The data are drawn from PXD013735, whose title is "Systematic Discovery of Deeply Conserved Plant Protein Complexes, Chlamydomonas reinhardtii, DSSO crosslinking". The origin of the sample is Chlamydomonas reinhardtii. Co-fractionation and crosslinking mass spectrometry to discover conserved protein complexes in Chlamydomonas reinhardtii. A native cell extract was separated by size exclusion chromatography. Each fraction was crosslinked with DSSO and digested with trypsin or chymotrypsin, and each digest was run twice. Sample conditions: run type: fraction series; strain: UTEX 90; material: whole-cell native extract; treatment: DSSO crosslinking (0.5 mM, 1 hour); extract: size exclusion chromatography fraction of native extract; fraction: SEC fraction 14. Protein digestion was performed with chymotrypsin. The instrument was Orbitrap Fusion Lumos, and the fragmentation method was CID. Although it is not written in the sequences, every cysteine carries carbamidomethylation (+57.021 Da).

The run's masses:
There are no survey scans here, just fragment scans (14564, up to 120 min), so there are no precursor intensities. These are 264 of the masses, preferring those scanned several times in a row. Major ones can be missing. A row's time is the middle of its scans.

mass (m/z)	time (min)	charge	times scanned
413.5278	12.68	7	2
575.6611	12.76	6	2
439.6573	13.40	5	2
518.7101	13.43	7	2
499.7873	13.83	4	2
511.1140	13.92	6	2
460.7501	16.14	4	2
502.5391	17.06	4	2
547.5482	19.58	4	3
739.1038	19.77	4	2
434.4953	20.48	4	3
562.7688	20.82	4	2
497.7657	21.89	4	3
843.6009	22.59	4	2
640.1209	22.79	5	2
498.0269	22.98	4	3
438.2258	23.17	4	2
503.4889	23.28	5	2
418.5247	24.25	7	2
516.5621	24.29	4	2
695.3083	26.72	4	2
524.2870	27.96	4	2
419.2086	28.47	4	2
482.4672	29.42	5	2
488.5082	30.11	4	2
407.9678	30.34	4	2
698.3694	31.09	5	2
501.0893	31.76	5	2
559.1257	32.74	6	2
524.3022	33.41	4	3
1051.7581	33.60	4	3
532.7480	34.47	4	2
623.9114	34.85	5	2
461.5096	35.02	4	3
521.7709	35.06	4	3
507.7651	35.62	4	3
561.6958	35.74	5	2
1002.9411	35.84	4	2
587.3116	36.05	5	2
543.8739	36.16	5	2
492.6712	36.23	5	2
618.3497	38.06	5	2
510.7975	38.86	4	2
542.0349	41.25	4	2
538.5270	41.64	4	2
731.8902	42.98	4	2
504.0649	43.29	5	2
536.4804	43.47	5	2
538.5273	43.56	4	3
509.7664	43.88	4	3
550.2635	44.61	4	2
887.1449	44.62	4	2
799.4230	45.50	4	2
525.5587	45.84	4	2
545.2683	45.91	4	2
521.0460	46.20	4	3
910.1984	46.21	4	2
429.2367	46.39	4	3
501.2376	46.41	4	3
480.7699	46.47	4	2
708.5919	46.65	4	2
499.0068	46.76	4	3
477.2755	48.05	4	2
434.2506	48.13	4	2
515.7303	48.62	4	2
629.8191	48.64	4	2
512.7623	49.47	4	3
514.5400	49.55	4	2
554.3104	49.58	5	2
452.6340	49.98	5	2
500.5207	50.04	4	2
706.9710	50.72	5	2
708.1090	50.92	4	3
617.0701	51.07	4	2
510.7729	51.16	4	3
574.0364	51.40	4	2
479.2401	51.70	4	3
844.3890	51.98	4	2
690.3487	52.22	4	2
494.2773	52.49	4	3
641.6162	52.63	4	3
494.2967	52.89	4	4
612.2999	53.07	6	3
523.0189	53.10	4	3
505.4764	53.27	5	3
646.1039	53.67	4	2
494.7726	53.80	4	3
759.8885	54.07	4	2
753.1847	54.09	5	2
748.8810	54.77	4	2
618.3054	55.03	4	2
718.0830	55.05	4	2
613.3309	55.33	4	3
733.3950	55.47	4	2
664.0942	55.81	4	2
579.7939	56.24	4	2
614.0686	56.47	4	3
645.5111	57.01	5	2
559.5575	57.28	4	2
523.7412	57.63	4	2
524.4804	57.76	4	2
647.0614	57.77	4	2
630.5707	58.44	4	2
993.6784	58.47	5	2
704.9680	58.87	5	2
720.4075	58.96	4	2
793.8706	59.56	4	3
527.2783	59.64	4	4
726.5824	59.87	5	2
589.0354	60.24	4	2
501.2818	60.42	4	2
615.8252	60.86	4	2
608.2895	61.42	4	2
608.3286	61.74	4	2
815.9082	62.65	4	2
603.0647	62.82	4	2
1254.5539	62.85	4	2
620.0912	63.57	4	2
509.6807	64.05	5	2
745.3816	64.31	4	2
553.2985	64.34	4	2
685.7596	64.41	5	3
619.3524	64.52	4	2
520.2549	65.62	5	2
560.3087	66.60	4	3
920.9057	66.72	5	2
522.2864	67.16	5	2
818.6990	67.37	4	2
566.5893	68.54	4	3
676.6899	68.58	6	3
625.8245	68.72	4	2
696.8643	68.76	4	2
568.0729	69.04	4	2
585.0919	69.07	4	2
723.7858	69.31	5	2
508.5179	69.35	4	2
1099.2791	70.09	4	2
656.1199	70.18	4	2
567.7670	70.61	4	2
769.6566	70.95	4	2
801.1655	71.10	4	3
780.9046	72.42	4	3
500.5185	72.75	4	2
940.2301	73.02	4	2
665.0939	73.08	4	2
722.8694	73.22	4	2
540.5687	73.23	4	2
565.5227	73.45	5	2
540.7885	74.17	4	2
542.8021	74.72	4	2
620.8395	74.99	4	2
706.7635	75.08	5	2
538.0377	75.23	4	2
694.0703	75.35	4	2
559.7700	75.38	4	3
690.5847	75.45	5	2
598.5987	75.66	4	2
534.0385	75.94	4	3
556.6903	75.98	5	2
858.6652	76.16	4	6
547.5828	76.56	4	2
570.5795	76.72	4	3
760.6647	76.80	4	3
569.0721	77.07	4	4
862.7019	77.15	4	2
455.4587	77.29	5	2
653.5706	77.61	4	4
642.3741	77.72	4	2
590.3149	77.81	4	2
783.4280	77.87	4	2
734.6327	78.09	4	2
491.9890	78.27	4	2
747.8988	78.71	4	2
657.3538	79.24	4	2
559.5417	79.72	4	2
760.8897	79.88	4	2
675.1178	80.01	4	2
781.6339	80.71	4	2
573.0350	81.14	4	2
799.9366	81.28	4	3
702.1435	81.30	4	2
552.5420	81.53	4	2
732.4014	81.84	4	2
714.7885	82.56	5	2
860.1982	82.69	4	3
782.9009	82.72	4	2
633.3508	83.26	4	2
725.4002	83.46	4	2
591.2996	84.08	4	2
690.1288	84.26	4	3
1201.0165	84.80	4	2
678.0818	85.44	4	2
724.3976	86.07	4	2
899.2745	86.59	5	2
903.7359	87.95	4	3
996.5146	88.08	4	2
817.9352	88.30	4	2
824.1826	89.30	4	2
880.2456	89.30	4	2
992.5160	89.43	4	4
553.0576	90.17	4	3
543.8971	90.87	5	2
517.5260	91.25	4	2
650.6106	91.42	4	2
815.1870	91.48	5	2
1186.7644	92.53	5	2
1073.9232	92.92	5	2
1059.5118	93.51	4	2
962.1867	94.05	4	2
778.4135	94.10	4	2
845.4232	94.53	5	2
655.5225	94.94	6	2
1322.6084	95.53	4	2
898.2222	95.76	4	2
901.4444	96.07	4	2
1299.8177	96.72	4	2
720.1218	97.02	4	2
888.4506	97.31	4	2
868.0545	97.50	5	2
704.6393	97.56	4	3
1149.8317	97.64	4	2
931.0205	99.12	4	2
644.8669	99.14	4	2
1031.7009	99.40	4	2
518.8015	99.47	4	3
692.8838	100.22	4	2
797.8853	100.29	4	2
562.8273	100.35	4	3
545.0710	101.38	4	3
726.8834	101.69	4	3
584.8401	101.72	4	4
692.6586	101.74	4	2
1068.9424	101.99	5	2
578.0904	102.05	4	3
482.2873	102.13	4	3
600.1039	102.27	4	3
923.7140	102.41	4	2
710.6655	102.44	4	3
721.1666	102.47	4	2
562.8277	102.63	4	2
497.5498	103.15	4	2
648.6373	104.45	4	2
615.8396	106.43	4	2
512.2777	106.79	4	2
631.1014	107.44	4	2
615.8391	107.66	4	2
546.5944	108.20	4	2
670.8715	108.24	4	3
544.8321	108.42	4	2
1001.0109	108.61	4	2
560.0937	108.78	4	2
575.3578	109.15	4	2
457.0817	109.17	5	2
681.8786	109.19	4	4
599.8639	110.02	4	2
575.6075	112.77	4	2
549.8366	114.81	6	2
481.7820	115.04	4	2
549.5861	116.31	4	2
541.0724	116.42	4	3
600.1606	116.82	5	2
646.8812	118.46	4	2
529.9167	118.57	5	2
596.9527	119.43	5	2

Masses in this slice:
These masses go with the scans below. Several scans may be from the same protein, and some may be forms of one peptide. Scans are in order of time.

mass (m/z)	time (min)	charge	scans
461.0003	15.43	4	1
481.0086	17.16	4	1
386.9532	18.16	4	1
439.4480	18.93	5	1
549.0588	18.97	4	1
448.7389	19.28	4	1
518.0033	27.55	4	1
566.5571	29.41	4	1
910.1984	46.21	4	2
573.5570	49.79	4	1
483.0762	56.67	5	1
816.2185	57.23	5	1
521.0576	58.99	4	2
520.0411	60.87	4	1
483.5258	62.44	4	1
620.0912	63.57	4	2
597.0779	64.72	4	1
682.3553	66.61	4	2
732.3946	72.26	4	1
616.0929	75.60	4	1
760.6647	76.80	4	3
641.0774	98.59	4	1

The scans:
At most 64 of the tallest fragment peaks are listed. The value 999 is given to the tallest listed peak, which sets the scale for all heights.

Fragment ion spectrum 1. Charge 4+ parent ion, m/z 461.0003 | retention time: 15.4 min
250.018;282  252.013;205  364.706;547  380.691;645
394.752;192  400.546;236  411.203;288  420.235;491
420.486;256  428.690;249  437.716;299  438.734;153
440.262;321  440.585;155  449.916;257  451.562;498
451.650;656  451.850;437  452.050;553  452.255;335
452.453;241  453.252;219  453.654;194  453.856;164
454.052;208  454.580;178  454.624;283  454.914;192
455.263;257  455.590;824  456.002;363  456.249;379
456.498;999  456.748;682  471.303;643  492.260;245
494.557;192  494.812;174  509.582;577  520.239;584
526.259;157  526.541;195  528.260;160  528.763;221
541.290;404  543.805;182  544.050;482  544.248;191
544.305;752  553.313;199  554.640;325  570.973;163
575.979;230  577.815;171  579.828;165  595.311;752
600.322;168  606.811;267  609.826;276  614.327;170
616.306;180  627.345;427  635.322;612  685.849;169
Sequences that fit:
1. RVSKTGMVSRTQTRAY (confidence 0.90)
Fragment ions:
456.498  precursor-H2O++++
456.748  precursor-NH3++++
471.303  b4
492.260  y4-H2O
541.290  y9++
606.811  y10++
614.327  precursor+++
635.322  y11++
685.849  y12++

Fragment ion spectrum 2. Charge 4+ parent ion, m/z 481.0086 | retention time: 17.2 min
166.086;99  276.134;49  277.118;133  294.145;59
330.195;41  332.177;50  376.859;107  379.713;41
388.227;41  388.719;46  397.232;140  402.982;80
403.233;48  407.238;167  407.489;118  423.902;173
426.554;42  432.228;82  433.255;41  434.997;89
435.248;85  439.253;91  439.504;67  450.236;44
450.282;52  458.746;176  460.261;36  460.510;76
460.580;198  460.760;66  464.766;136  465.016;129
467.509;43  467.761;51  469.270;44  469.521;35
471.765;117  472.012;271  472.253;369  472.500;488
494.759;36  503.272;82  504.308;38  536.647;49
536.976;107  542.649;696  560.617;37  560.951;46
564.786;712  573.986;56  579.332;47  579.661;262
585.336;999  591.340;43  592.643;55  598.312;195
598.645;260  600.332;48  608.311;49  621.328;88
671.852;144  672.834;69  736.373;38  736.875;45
Sequences that fit:
1. KLAHETLPDQEEKRVQ (confidence 0.99)
Fragment ions:
330.195  y5++
332.177  b6-NH3++
376.859  y9+++
388.227  b7-H2O++
388.719  b7-NH3++
397.232  b7++
433.255  b4-NH3
450.236  y7-NH3++
450.282  b4
458.746  y7++
494.759  b9-NH3++
503.272  b9++
560.617  y14+++
560.951  y14+++ M+1
564.786  y9++
598.312  y15+++
598.645  y15+++ M+1
621.328  y10++
671.852  y11++
736.373  y12++
736.875  y12++ M+1

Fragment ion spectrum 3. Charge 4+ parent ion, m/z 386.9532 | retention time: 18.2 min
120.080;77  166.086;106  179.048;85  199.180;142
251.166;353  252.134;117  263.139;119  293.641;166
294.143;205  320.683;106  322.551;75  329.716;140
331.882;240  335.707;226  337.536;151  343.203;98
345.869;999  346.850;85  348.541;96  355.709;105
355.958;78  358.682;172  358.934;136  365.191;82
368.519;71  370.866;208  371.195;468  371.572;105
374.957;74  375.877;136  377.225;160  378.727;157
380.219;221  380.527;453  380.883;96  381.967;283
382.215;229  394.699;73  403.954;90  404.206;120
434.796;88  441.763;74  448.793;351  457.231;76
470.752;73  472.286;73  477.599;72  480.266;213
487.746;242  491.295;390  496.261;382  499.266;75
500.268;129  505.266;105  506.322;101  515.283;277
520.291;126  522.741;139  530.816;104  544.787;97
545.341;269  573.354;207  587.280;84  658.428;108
Sequences that fit: unassigned

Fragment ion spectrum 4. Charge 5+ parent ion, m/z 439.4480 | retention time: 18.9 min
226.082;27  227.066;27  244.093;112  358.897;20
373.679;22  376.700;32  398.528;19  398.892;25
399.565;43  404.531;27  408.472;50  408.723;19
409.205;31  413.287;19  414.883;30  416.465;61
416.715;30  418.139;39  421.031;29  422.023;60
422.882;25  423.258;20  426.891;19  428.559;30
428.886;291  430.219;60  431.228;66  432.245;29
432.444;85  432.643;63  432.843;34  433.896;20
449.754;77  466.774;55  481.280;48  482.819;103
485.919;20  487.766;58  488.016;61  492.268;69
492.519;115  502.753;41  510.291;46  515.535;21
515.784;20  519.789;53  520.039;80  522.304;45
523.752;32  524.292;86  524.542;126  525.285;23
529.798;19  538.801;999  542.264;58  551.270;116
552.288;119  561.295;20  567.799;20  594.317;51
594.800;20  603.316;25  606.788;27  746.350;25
Sequences that fit:
1. VKGKVVQPKQPDHTESRLF (confidence 0.90)
Fragment ions:
376.700  y6++
413.287  b4
481.280  b13+++
482.819  b9++
522.304  y4
542.264  y9-H2O++
551.270  y9++
561.295  y14+++
594.317  y15+++
606.788  y10-NH3++

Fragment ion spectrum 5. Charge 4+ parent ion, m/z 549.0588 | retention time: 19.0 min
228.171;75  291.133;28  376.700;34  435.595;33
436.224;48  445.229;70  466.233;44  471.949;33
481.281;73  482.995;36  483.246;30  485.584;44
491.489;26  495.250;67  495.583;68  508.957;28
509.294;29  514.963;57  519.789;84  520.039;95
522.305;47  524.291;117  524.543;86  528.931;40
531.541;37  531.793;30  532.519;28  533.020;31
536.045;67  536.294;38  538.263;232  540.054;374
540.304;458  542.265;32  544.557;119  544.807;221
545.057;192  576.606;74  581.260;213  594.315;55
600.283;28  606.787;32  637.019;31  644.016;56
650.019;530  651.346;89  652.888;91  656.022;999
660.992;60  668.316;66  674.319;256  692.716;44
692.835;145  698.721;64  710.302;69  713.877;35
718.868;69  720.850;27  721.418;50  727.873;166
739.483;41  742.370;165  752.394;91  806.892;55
Same neutral mass as scan 4, at another charge and at about the same time. The peaks in common include that scan's b13+++, y4, y6++ and y15+++.
Sequences that fit:
1. VKGKVVQPKQPDHTESRLF (confidence 0.99)
Fragment ions:
228.171  b2
376.700  y6++
435.595  b12+++
436.224  y7-H2O++
445.229  y7++
481.281  b13+++
485.584  y12+++
514.963  b14+++
522.305  y4
524.291  y18++++
524.543  y18++++ M+1
542.265  y9-H2O++
544.557  precursor-H2O++++
544.807  precursor-NH3++++
545.057  precursor-NH3++++ M+1
594.315  y15+++
606.787  y10-NH3++
637.019  y16+++
651.346  y5
652.888  b12++
656.022  y17+++
698.721  y18+++
718.868  y12-H2O++
721.418  b13++
727.873  y12++
739.483  b7
752.394  y6

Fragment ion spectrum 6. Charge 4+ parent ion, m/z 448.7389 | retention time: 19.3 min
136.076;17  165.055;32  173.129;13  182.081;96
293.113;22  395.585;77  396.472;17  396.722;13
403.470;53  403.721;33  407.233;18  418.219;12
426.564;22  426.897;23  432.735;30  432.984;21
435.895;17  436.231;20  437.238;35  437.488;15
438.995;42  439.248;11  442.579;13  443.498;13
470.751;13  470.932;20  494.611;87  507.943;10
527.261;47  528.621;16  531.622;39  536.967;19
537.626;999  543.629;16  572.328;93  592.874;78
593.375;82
Sequences that fit:
1. RAKIDELRKANDAEY (confidence 0.60)
2. other (confidence 0.40)
Fragment ions:
136.076  imm(Y)
182.081  y1
293.113  y2-H2O
470.932  b12+++
494.611  b13+++
537.626  b14+++

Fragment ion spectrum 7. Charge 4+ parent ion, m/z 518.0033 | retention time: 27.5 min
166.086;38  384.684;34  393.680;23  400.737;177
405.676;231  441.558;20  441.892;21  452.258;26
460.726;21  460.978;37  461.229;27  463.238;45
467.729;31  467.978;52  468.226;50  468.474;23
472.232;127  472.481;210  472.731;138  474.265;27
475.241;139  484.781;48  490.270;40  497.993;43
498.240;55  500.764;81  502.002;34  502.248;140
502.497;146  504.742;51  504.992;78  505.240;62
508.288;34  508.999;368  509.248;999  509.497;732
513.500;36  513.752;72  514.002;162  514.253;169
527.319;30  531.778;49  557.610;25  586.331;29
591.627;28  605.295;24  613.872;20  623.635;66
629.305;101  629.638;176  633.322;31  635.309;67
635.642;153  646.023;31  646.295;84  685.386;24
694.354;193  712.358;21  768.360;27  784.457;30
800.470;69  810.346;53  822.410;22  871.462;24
Sequences that fit:
1. NPKPVRTGDWNGTGAHTNF (confidence 0.60)
2. other (confidence 0.40)
Fragment ions:
166.086  y1
393.680  y8-H2O++
441.558  b12+++
441.892  b12+++ M+1
475.241  b13+++
513.500  precursor-H2O++++
513.752  precursor-NH3++++
514.002  precursor-NH3++++ M+1
514.253  precursor-NH3++++ M+2
633.322  b11++
635.309  b18+++
646.295  y6
712.358  b13++

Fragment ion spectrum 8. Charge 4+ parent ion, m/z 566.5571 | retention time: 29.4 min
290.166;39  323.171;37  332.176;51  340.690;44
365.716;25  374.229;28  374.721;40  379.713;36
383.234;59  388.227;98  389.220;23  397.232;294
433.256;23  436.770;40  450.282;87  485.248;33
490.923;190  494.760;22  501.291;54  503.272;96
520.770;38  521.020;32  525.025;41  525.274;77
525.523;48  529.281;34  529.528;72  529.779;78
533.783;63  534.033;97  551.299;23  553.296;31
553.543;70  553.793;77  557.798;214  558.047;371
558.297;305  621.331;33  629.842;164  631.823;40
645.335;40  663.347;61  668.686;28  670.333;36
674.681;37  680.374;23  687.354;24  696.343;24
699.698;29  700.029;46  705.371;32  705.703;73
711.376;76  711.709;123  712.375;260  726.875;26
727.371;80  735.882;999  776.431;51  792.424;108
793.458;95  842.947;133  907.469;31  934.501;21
Against scan 2, the neutral mass is about 342.19 Da heavier. The peaks in common include that scan's b4, b7++ and b9++. Moved by the same mass, divided by the ion's charge: scan 2's y5++ to 501.291 (y8++ here), y7++ to 629.842 (y10++ here), y9++ to 735.882 (y12++ here), y9+++ to 490.923 (y12+++ here), y10++ to 792.424 (y13++ here).
Sequences that fit:
1. KLAHETLPDQEEKRVQTQL (confidence 0.99)
Fragment ions:
290.166  b5++
332.176  b6-NH3++
340.690  b6++
388.227  b7-H2O++
397.232  b7++
433.256  b4-NH3
436.770  y7++
450.282  b4
490.923  y12+++
494.760  b9-NH3++
501.291  y8++
503.272  b9++
558.297  b10-H2O++
621.331  y10-NH3++
629.842  y10++
631.823  b11++
663.347  b6-NH3
668.686  b17+++
674.681  y17+++
680.374  b6
687.354  y11++
696.343  b12++
711.376  b18+++
711.709  b18+++ M+1
712.375  y18+++
726.875  y12-H2O++
727.371  y12-NH3++
735.882  y12++
776.431  b7-NH3
792.424  y13++
793.458  b7
842.947  y14++
907.469  y15++

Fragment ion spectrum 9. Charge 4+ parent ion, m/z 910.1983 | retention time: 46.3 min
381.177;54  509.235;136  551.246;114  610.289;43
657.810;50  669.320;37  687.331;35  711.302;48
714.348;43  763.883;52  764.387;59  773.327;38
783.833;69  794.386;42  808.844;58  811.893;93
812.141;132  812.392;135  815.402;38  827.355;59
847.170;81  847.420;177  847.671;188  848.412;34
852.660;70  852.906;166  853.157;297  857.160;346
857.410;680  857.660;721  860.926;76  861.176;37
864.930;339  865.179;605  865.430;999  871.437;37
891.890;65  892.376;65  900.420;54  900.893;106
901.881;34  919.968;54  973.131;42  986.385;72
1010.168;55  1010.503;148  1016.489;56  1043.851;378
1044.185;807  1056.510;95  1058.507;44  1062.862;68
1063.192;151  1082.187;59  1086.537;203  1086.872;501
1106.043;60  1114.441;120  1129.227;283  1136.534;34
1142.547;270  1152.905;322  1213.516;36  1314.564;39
Sequences that fit:
1. VIPAQGTRDDNM[+15.9949]IVVNVGAQSTRDGAM[+15.9949]KATGAQAY (confidence 0.90)
Fragment ions:
381.177  y3
509.235  y5
610.289  y6
657.810  b12++
669.320  y13-H2O++
714.348  b13++
763.883  b14++
764.387  b14++ M+1
857.160  y33++++
857.410  y33++++ M+1
857.660  y33++++ M+2
900.420  y18++
919.968  b17++
1010.168  b29+++
1010.503  b29+++ M+1
1043.851  b30+++
1044.185  b30+++ M+1
1056.510  y21++
1062.862  b31+++
1063.192  b31+++ M+1
1086.537  b32+++
1086.872  b32+++ M+1
1106.043  y22++
1129.227  b33+++
1142.547  y33+++
1152.905  b34+++

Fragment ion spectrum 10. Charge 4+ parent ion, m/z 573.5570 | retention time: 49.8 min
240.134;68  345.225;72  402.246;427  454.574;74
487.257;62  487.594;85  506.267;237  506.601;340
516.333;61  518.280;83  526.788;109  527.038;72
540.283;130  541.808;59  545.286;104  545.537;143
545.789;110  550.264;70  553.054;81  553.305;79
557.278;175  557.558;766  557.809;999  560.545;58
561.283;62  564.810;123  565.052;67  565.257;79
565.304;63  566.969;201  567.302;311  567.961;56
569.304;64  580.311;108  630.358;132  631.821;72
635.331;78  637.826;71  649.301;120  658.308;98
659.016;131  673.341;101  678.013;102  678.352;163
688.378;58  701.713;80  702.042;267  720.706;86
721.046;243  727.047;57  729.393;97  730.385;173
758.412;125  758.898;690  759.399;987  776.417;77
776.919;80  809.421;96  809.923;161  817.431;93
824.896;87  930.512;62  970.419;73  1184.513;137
Sequences that fit:
1. STKGM[+15.9949]RVPGGM[+15.9949]KVIEEAVEKL (confidence 0.90)
Fragment ions:
454.574  b13+++
557.558  precursor-CH4SO++++
557.809  precursor-CH4SO++++ M+1
569.304  precursor-NH3++++
631.821  b12++
659.016  y18+++
678.013  b19+++
678.352  b19+++ M+1
688.378  y6
701.713  y19+++
720.706  b20+++
729.393  b14-NH3++
758.412  y14++
776.417  b7
817.431  y7
930.512  y8

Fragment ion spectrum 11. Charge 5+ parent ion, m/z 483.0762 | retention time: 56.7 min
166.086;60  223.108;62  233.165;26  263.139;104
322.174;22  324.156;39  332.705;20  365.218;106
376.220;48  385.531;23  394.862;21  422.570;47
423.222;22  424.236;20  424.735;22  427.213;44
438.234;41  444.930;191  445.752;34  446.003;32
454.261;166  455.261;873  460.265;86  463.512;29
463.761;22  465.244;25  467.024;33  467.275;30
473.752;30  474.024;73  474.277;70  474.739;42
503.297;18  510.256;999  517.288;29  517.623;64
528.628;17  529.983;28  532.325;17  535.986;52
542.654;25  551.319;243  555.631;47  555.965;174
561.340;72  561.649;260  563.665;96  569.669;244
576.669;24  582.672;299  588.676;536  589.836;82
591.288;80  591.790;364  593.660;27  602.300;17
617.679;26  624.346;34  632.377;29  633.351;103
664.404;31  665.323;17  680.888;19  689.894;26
Sequences that fit:
1. TAVKEEVKAEAKAVEVPAGLKPF (confidence 0.90)
Fragment ions:
166.086  y1
263.139  y2
365.218  y7++
528.628  b15+++
561.340  y5
561.649  b16+++
617.679  b18+++
632.377  y6
Further peaks fit a co-eluting peptide: VADRRVIVPGDSLKVTGF/4 at m/z 483.03, with y2 223.108, y3 324.156, y4 423.222, y5 551.319, y6 664.404

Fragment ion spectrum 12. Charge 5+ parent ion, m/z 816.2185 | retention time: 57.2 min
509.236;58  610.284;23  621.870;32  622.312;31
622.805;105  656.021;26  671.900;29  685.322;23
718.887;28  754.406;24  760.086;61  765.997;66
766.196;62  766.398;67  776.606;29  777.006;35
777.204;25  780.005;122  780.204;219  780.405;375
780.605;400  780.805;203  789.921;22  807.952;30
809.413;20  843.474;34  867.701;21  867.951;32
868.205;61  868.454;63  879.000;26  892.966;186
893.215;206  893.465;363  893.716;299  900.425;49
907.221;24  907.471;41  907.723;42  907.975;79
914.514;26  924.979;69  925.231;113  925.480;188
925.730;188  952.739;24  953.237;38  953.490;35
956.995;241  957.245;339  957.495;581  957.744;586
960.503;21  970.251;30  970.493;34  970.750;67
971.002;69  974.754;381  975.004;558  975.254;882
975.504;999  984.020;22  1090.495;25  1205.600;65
Relative to scan 9, the neutral mass is about 439.29 Da heavier. Shared peaks include that scan's y5, y6 and y18++.
Sequences that fit:
1. IRGLVIPAQGTRDDNM[+15.9949]IVVNVGAQSTRDGAM[+15.9949]KATGAQAY (confidence 0.60)
2. other (confidence 0.40)
Fragment ions:
509.236  y5
610.284  y6
656.021  b18+++
760.086  b21+++
809.413  y8
868.454  b16-H2O++
900.425  y18++
924.979  b17-H2O++
925.480  b17-NH3++
975.004  b18-NH3++
975.504  b18-NH3++ M+1

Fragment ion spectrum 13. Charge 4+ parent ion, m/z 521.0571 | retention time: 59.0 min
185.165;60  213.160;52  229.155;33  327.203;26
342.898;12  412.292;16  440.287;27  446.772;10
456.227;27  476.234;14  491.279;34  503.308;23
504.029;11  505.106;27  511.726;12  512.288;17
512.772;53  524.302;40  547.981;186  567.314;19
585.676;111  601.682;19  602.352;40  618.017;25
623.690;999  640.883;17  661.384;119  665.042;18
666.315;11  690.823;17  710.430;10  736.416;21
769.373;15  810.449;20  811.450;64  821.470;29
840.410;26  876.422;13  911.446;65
Sequences that fit:
1. VLNIAVGESGDRLQKAAKVL (confidence 0.90)
Fragment ions:
185.165  a2
213.160  b2
327.203  b3
342.898  y9+++
412.292  y4-H2O
440.287  b4
491.279  y14+++
524.302  y15+++
547.981  y16+++
585.676  y17+++
623.690  y18+++
661.384  y19+++
736.416  y14++
821.470  y16++

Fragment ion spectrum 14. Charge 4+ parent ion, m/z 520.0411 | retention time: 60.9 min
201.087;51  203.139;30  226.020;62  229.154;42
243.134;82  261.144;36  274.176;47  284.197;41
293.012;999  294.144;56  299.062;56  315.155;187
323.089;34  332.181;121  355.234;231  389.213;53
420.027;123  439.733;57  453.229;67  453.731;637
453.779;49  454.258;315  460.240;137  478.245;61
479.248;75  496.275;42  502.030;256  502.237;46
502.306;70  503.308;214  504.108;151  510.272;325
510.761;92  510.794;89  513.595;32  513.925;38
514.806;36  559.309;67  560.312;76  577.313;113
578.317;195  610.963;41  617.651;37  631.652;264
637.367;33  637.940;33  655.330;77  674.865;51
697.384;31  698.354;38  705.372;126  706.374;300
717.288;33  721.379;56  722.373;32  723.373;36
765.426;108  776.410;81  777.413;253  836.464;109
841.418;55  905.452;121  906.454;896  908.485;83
Sequences that fit:
1. IGIAPGAPERPQLAKGLM[+15.9949]Q[+0.9840]L (confidence 0.85)
2. other (confidence 0.15)
Fragment ions:
243.134  y2-H2O
261.144  y2
284.197  b3
355.234  b4
389.213  y7++
706.374  y6
776.410  y14-NH3++
777.413  y7

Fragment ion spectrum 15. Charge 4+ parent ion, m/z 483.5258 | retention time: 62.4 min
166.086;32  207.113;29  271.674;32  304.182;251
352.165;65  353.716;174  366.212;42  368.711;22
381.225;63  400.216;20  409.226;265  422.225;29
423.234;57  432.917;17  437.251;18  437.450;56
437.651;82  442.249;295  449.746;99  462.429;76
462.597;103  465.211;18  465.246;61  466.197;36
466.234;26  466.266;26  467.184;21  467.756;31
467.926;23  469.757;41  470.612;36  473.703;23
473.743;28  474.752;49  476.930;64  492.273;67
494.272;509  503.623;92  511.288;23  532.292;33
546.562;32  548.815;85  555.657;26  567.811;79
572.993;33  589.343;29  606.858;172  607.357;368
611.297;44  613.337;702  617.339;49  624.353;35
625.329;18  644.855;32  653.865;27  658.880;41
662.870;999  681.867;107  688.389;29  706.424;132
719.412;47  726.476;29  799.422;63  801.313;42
Sequences that fit:
1. ARLTREQQLEVIARTF (confidence 0.99)
Fragment ions:
166.086  y1
304.182  y5++
353.716  y6++
366.212  b9+++
409.226  b10+++
423.234  y3
442.249  b11+++
466.266  y8-NH3++
492.273  b8++
494.272  y4
503.623  b13+++
548.815  b9++
555.657  b14+++
589.343  b15+++
607.357  y5
613.337  b10++
653.865  b11-H2O++
662.870  b11++
706.424  y6
719.412  b12++

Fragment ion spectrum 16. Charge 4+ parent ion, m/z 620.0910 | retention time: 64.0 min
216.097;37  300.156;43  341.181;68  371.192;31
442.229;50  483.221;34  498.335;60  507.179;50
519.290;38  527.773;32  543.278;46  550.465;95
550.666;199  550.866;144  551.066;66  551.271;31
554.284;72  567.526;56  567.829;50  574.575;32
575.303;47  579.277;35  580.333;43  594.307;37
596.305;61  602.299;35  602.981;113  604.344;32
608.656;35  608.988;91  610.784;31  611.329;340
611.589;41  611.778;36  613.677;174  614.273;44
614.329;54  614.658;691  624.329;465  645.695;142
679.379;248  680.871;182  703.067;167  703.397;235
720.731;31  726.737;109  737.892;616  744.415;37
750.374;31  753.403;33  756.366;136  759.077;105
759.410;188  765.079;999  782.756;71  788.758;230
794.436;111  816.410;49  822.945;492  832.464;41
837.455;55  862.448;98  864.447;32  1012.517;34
Sequences that fit:
1. IADAATGTLVEIM[+15.9949]PKSGGKLRSVF (confidence 0.90)
Fragment ions:
300.156  b3
371.192  b4
442.229  b5
543.278  b6
604.344  y5-NH3
645.695  y18+++
679.379  y19+++
726.737  y21+++
765.079  y22+++
788.758  y23+++
832.464  y15++

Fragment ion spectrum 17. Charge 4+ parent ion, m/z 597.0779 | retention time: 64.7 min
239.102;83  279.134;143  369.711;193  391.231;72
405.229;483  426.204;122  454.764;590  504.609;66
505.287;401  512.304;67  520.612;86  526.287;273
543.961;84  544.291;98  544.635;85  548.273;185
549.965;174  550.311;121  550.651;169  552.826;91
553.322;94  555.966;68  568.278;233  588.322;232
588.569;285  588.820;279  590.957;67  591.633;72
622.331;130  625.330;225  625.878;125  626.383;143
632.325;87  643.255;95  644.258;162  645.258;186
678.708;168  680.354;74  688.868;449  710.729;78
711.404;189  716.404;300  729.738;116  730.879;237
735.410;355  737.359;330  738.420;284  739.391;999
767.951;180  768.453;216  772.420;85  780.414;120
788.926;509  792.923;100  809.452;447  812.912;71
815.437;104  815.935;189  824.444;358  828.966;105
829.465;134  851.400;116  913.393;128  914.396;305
Sequences that fit:
1. NPKGDILAVTIKGNLNDNRLGY (confidence 0.99)
Fragment ions:
239.102  y2
369.711  b7++
405.229  b8++
426.204  y7++
454.764  b9++
505.287  b10++
512.304  b15+++
526.287  y14+++
549.965  y15+++
552.826  b11-H2O++
553.322  b11-NH3++
568.278  y10++
622.331  y5
625.330  b6
625.878  b12++
626.383  b12++ M+1
632.325  y11++
678.708  b19+++
680.354  y12-NH3++
688.868  y12++
711.404  b14++
716.404  b20+++
730.879  y13-NH3++
735.410  b21+++
737.359  y6
738.420  b7
739.391  y13++
767.951  b15++
768.453  b15++ M+1
780.414  y14-NH3++
788.926  y14++
809.452  b8
815.437  y15-H2O++
815.935  y15-NH3++
824.444  y15++
851.400  y7

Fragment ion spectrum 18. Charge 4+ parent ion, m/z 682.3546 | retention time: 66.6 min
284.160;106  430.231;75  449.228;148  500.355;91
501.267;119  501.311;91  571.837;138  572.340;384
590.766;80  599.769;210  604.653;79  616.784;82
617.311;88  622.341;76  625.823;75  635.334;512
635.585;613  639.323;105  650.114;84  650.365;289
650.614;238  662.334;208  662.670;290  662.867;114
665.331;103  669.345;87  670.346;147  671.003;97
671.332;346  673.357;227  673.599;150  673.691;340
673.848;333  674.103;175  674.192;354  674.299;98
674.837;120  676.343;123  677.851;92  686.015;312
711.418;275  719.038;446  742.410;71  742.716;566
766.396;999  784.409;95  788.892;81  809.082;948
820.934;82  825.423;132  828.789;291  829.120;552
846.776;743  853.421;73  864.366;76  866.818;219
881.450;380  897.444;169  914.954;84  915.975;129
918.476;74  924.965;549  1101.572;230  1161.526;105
Sequences that fit:
1. STLQAAVARNM[+15.9949]NESLKVPEFRVSY (confidence 0.90)
Fragment ions:
284.160  b3-H2O
430.231  b4
449.228  y7++
501.267  b5
635.334  y22++++
635.585  y22++++ M+1
662.334  y16+++
662.670  y16+++ M+1
662.867  y11++
677.851  precursor-H2O++++
686.015  b19+++
719.038  y18+++
742.410  b8
742.716  y19+++
766.396  y20+++
784.409  y13++
809.082  y21+++
846.776  y22+++
897.444  y7
914.954  y15++

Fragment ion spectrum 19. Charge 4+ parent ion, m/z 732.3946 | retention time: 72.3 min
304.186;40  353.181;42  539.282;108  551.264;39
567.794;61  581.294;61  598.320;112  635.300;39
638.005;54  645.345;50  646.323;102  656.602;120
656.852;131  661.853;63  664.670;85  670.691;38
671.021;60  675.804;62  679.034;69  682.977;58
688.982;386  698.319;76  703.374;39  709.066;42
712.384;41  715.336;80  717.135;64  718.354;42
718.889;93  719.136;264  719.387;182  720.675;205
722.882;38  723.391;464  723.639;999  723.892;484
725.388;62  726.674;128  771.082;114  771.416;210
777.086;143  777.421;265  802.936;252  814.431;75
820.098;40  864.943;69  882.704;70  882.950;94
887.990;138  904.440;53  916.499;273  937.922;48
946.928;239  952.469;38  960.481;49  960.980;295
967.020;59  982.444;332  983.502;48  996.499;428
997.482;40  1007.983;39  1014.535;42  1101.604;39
Sequences that fit:
1. QLQVEPPTTTGGIPATIEAVEKRKAEY (confidence 0.90)
Fragment ions:
353.181  b3-NH3
581.294  b5-NH3
598.320  b5
712.384  y20+++
718.889  y12++
777.086  y22+++
777.421  y6-NH3
802.936  y14++
820.098  y23+++
887.990  y16++
916.499  y17++
967.020  y18++

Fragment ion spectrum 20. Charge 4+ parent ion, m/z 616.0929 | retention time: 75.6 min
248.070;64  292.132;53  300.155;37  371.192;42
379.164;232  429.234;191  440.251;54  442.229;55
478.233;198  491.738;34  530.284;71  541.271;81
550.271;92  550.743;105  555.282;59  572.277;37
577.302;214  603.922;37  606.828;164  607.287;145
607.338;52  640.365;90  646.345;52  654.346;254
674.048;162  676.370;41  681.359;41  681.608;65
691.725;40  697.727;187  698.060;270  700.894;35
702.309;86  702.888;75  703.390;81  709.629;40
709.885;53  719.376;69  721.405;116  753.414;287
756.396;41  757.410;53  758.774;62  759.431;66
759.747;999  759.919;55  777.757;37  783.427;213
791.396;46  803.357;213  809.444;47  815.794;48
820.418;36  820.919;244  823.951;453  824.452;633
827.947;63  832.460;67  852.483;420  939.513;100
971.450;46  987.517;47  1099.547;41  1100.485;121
Against scan 16, the neutral mass is about 15.99 Da lighter. Shared peaks include that scan's b3, b4 and b5. Moved by the same mass, divided by the ion's charge: that scan's y18+++ to 640.365, y19+++ to 674.048, y21+++ to 721.405, y22+++ to 759.747, y23+++ to 783.427.
Sequences that fit:
1. IADAATGTLVEIMPKSGGKLRSVF (confidence 0.90)
Fragment ions:
300.155  b3
371.192  b4
442.229  b5
640.365  y18+++
674.048  y19+++
697.727  y20+++
698.060  y20+++ M+1
721.405  y21+++
759.747  y22+++
783.427  y23+++

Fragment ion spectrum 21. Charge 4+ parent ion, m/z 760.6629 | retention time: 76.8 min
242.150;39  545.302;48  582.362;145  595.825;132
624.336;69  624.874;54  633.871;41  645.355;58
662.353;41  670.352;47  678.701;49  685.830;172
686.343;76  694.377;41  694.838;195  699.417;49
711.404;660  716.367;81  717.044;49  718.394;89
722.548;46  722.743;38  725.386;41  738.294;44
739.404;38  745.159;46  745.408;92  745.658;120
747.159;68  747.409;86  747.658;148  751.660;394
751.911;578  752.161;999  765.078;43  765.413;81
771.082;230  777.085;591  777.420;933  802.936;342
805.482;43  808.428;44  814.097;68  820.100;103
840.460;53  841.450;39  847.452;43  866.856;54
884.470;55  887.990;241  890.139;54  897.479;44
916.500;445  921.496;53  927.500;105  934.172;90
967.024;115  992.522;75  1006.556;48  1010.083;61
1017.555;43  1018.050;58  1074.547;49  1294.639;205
Against scan 19, this peptide measures about 113.07 Da heavier. Recurring here: that scan's y14++, y16++, y17++, y18++, y22+++ and y23+++. Shifted by that mass: that scan's b5 to 711.404 (b6 here).
Sequences that fit:
1. LQLQVEPPTTTGGIPATIEAVEKRKAEY (confidence 0.90)
Fragment ions:
242.150  b2
582.362  b5
678.701  y19+++
694.377  b6-NH3
711.404  b6
745.408  y13-H2O++
777.085  y22+++
777.420  y6-NH3
802.936  y14++
820.100  y23+++
887.990  y16++
916.500  y17++
967.024  y18++
1006.556  b9
1017.555  y19++
1018.050  y19++ M+1

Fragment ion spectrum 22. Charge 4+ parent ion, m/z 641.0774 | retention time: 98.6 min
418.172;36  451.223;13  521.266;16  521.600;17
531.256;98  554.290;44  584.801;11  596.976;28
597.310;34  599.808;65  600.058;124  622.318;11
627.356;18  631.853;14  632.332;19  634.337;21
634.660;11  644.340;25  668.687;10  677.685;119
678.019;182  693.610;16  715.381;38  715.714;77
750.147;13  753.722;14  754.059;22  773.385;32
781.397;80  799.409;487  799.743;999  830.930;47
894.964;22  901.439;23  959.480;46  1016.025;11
Sequences that fit:
1. FERDLKAGTITEAEVQELIDHF (confidence 0.90)
Fragment ions:
418.172  y3
451.223  y7++
521.266  b14+++
521.600  b14+++ M+1
531.256  y4
554.290  b15+++
596.976  b16+++
597.310  b16+++ M+1
644.340  y5
677.685  b18+++
678.019  b18+++ M+1
715.381  b19+++
715.714  b19+++ M+1
753.722  b20+++
754.059  b20+++ M+1
773.385  y6
781.397  b14++
799.409  b21+++
799.743  b21+++ M+1
830.930  b15++
894.964  b16++
901.439  y7
959.480  b17++
1016.025  b18++

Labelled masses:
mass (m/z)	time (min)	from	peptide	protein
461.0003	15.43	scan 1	RVSKTGMVSRTQTRAY	a variant or close relative of 3-carboxymuconate cyclase (A0A2K3DMY6)
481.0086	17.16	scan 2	KLAHETLPDQEEKRVQ	Uncharacterized protein (A0A2K3D8I4)
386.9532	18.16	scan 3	not assigned	-
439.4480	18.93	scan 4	VKGKVVQPKQPDHTESRLF	Uncharacterized protein (A0A2K3D8I4)
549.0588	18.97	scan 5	VKGKVVQPKQPDHTESRLF	Uncharacterized protein (A0A2K3D8I4)
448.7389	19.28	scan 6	RAKIDELRKANDAEY (uncertain)	Uncharacterized protein (A0A2K3D8I4), if the peptide is right
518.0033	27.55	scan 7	NPKPVRTGDWNGTGAHTNF (uncertain)	GLN2, if the peptide is right
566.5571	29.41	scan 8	KLAHETLPDQEEKRVQTQL	Uncharacterized protein (A0A2K3D8I4)
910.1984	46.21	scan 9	VIPAQGTRDDNM[+15.9949]IVVNVGAQSTRDGAM[+15.9949]KATGAQAY	Autolysin (P31178)
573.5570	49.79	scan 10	STKGM[+15.9949]RVPGGM[+15.9949]KVIEEAVEKL	GLN2
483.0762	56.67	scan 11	TAVKEEVKAEAKAVEVPAGLKPF	Uncharacterized protein (A0A2K3D8I4)
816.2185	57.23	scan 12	IRGLVIPAQGTRDDNM[+15.9949]IVVNVGAQSTRDGAM[+15.9949]KATGAQAY (uncertain)	Autolysin (P31178), if the peptide is right
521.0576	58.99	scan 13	VLNIAVGESGDRLQKAAKVL	Uncharacterized protein (A8HQ81)
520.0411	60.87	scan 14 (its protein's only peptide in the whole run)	IGIAPGAPERPQLAKGLM[+15.9949]Q[+0.9840]L	Clathrin heavy chain (A0A2K3E2B8) (rests on one peptide)
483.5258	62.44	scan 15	ARLTREQQLEVIARTF	pfl
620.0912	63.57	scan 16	IADAATGTLVEIM[+15.9949]PKSGGKLRSVF	3-carboxymuconate cyclase (A0A2K3DMY6)
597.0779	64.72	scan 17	NPKGDILAVTIKGNLNDNRLGY	3-carboxymuconate cyclase (A0A2K3DMY6)
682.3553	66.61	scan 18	STLQAAVARNM[+15.9949]NESLKVPEFRVSY	Dihydrolipoamide acetyltransferase component of pyruvate dehydrogenase complex (A0A2K3DW88)
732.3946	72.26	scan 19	QLQVEPPTTTGGIPATIEAVEKRKAEY	Uncharacterized protein (A0A2K3D8I4)
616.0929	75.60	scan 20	IADAATGTLVEIMPKSGGKLRSVF	3-carboxymuconate cyclase (A0A2K3DMY6)
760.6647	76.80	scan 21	LQLQVEPPTTTGGIPATIEAVEKRKAEY	Uncharacterized protein (A0A2K3D8I4)
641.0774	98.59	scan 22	FERDLKAGTITEAEVQELIDHF	pfl

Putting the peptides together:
- Scans 1, 16, 17 and 20: 3 peptides of 3-carboxymuconate cyclase (CHLRE_06g265300v5, A0A2K3DMY6) or of its close relatives.
- Scans 2, 4, 5, 8, 11, 19 and 21: 6 peptides of Uncharacterized protein (CHLRE_11g478800v5, A0A2K3D8I4). These scans cover residues 38-56, 159-177, 348-370 and 425-452 of its 678 residues. Scan 6 may belong here too.
- Scans 15 and 22: 2 peptides of formate C-acetyltransferase (pfl, Q1RS83). These scans cover residues 383-404 and 833-848 of its 852 residues.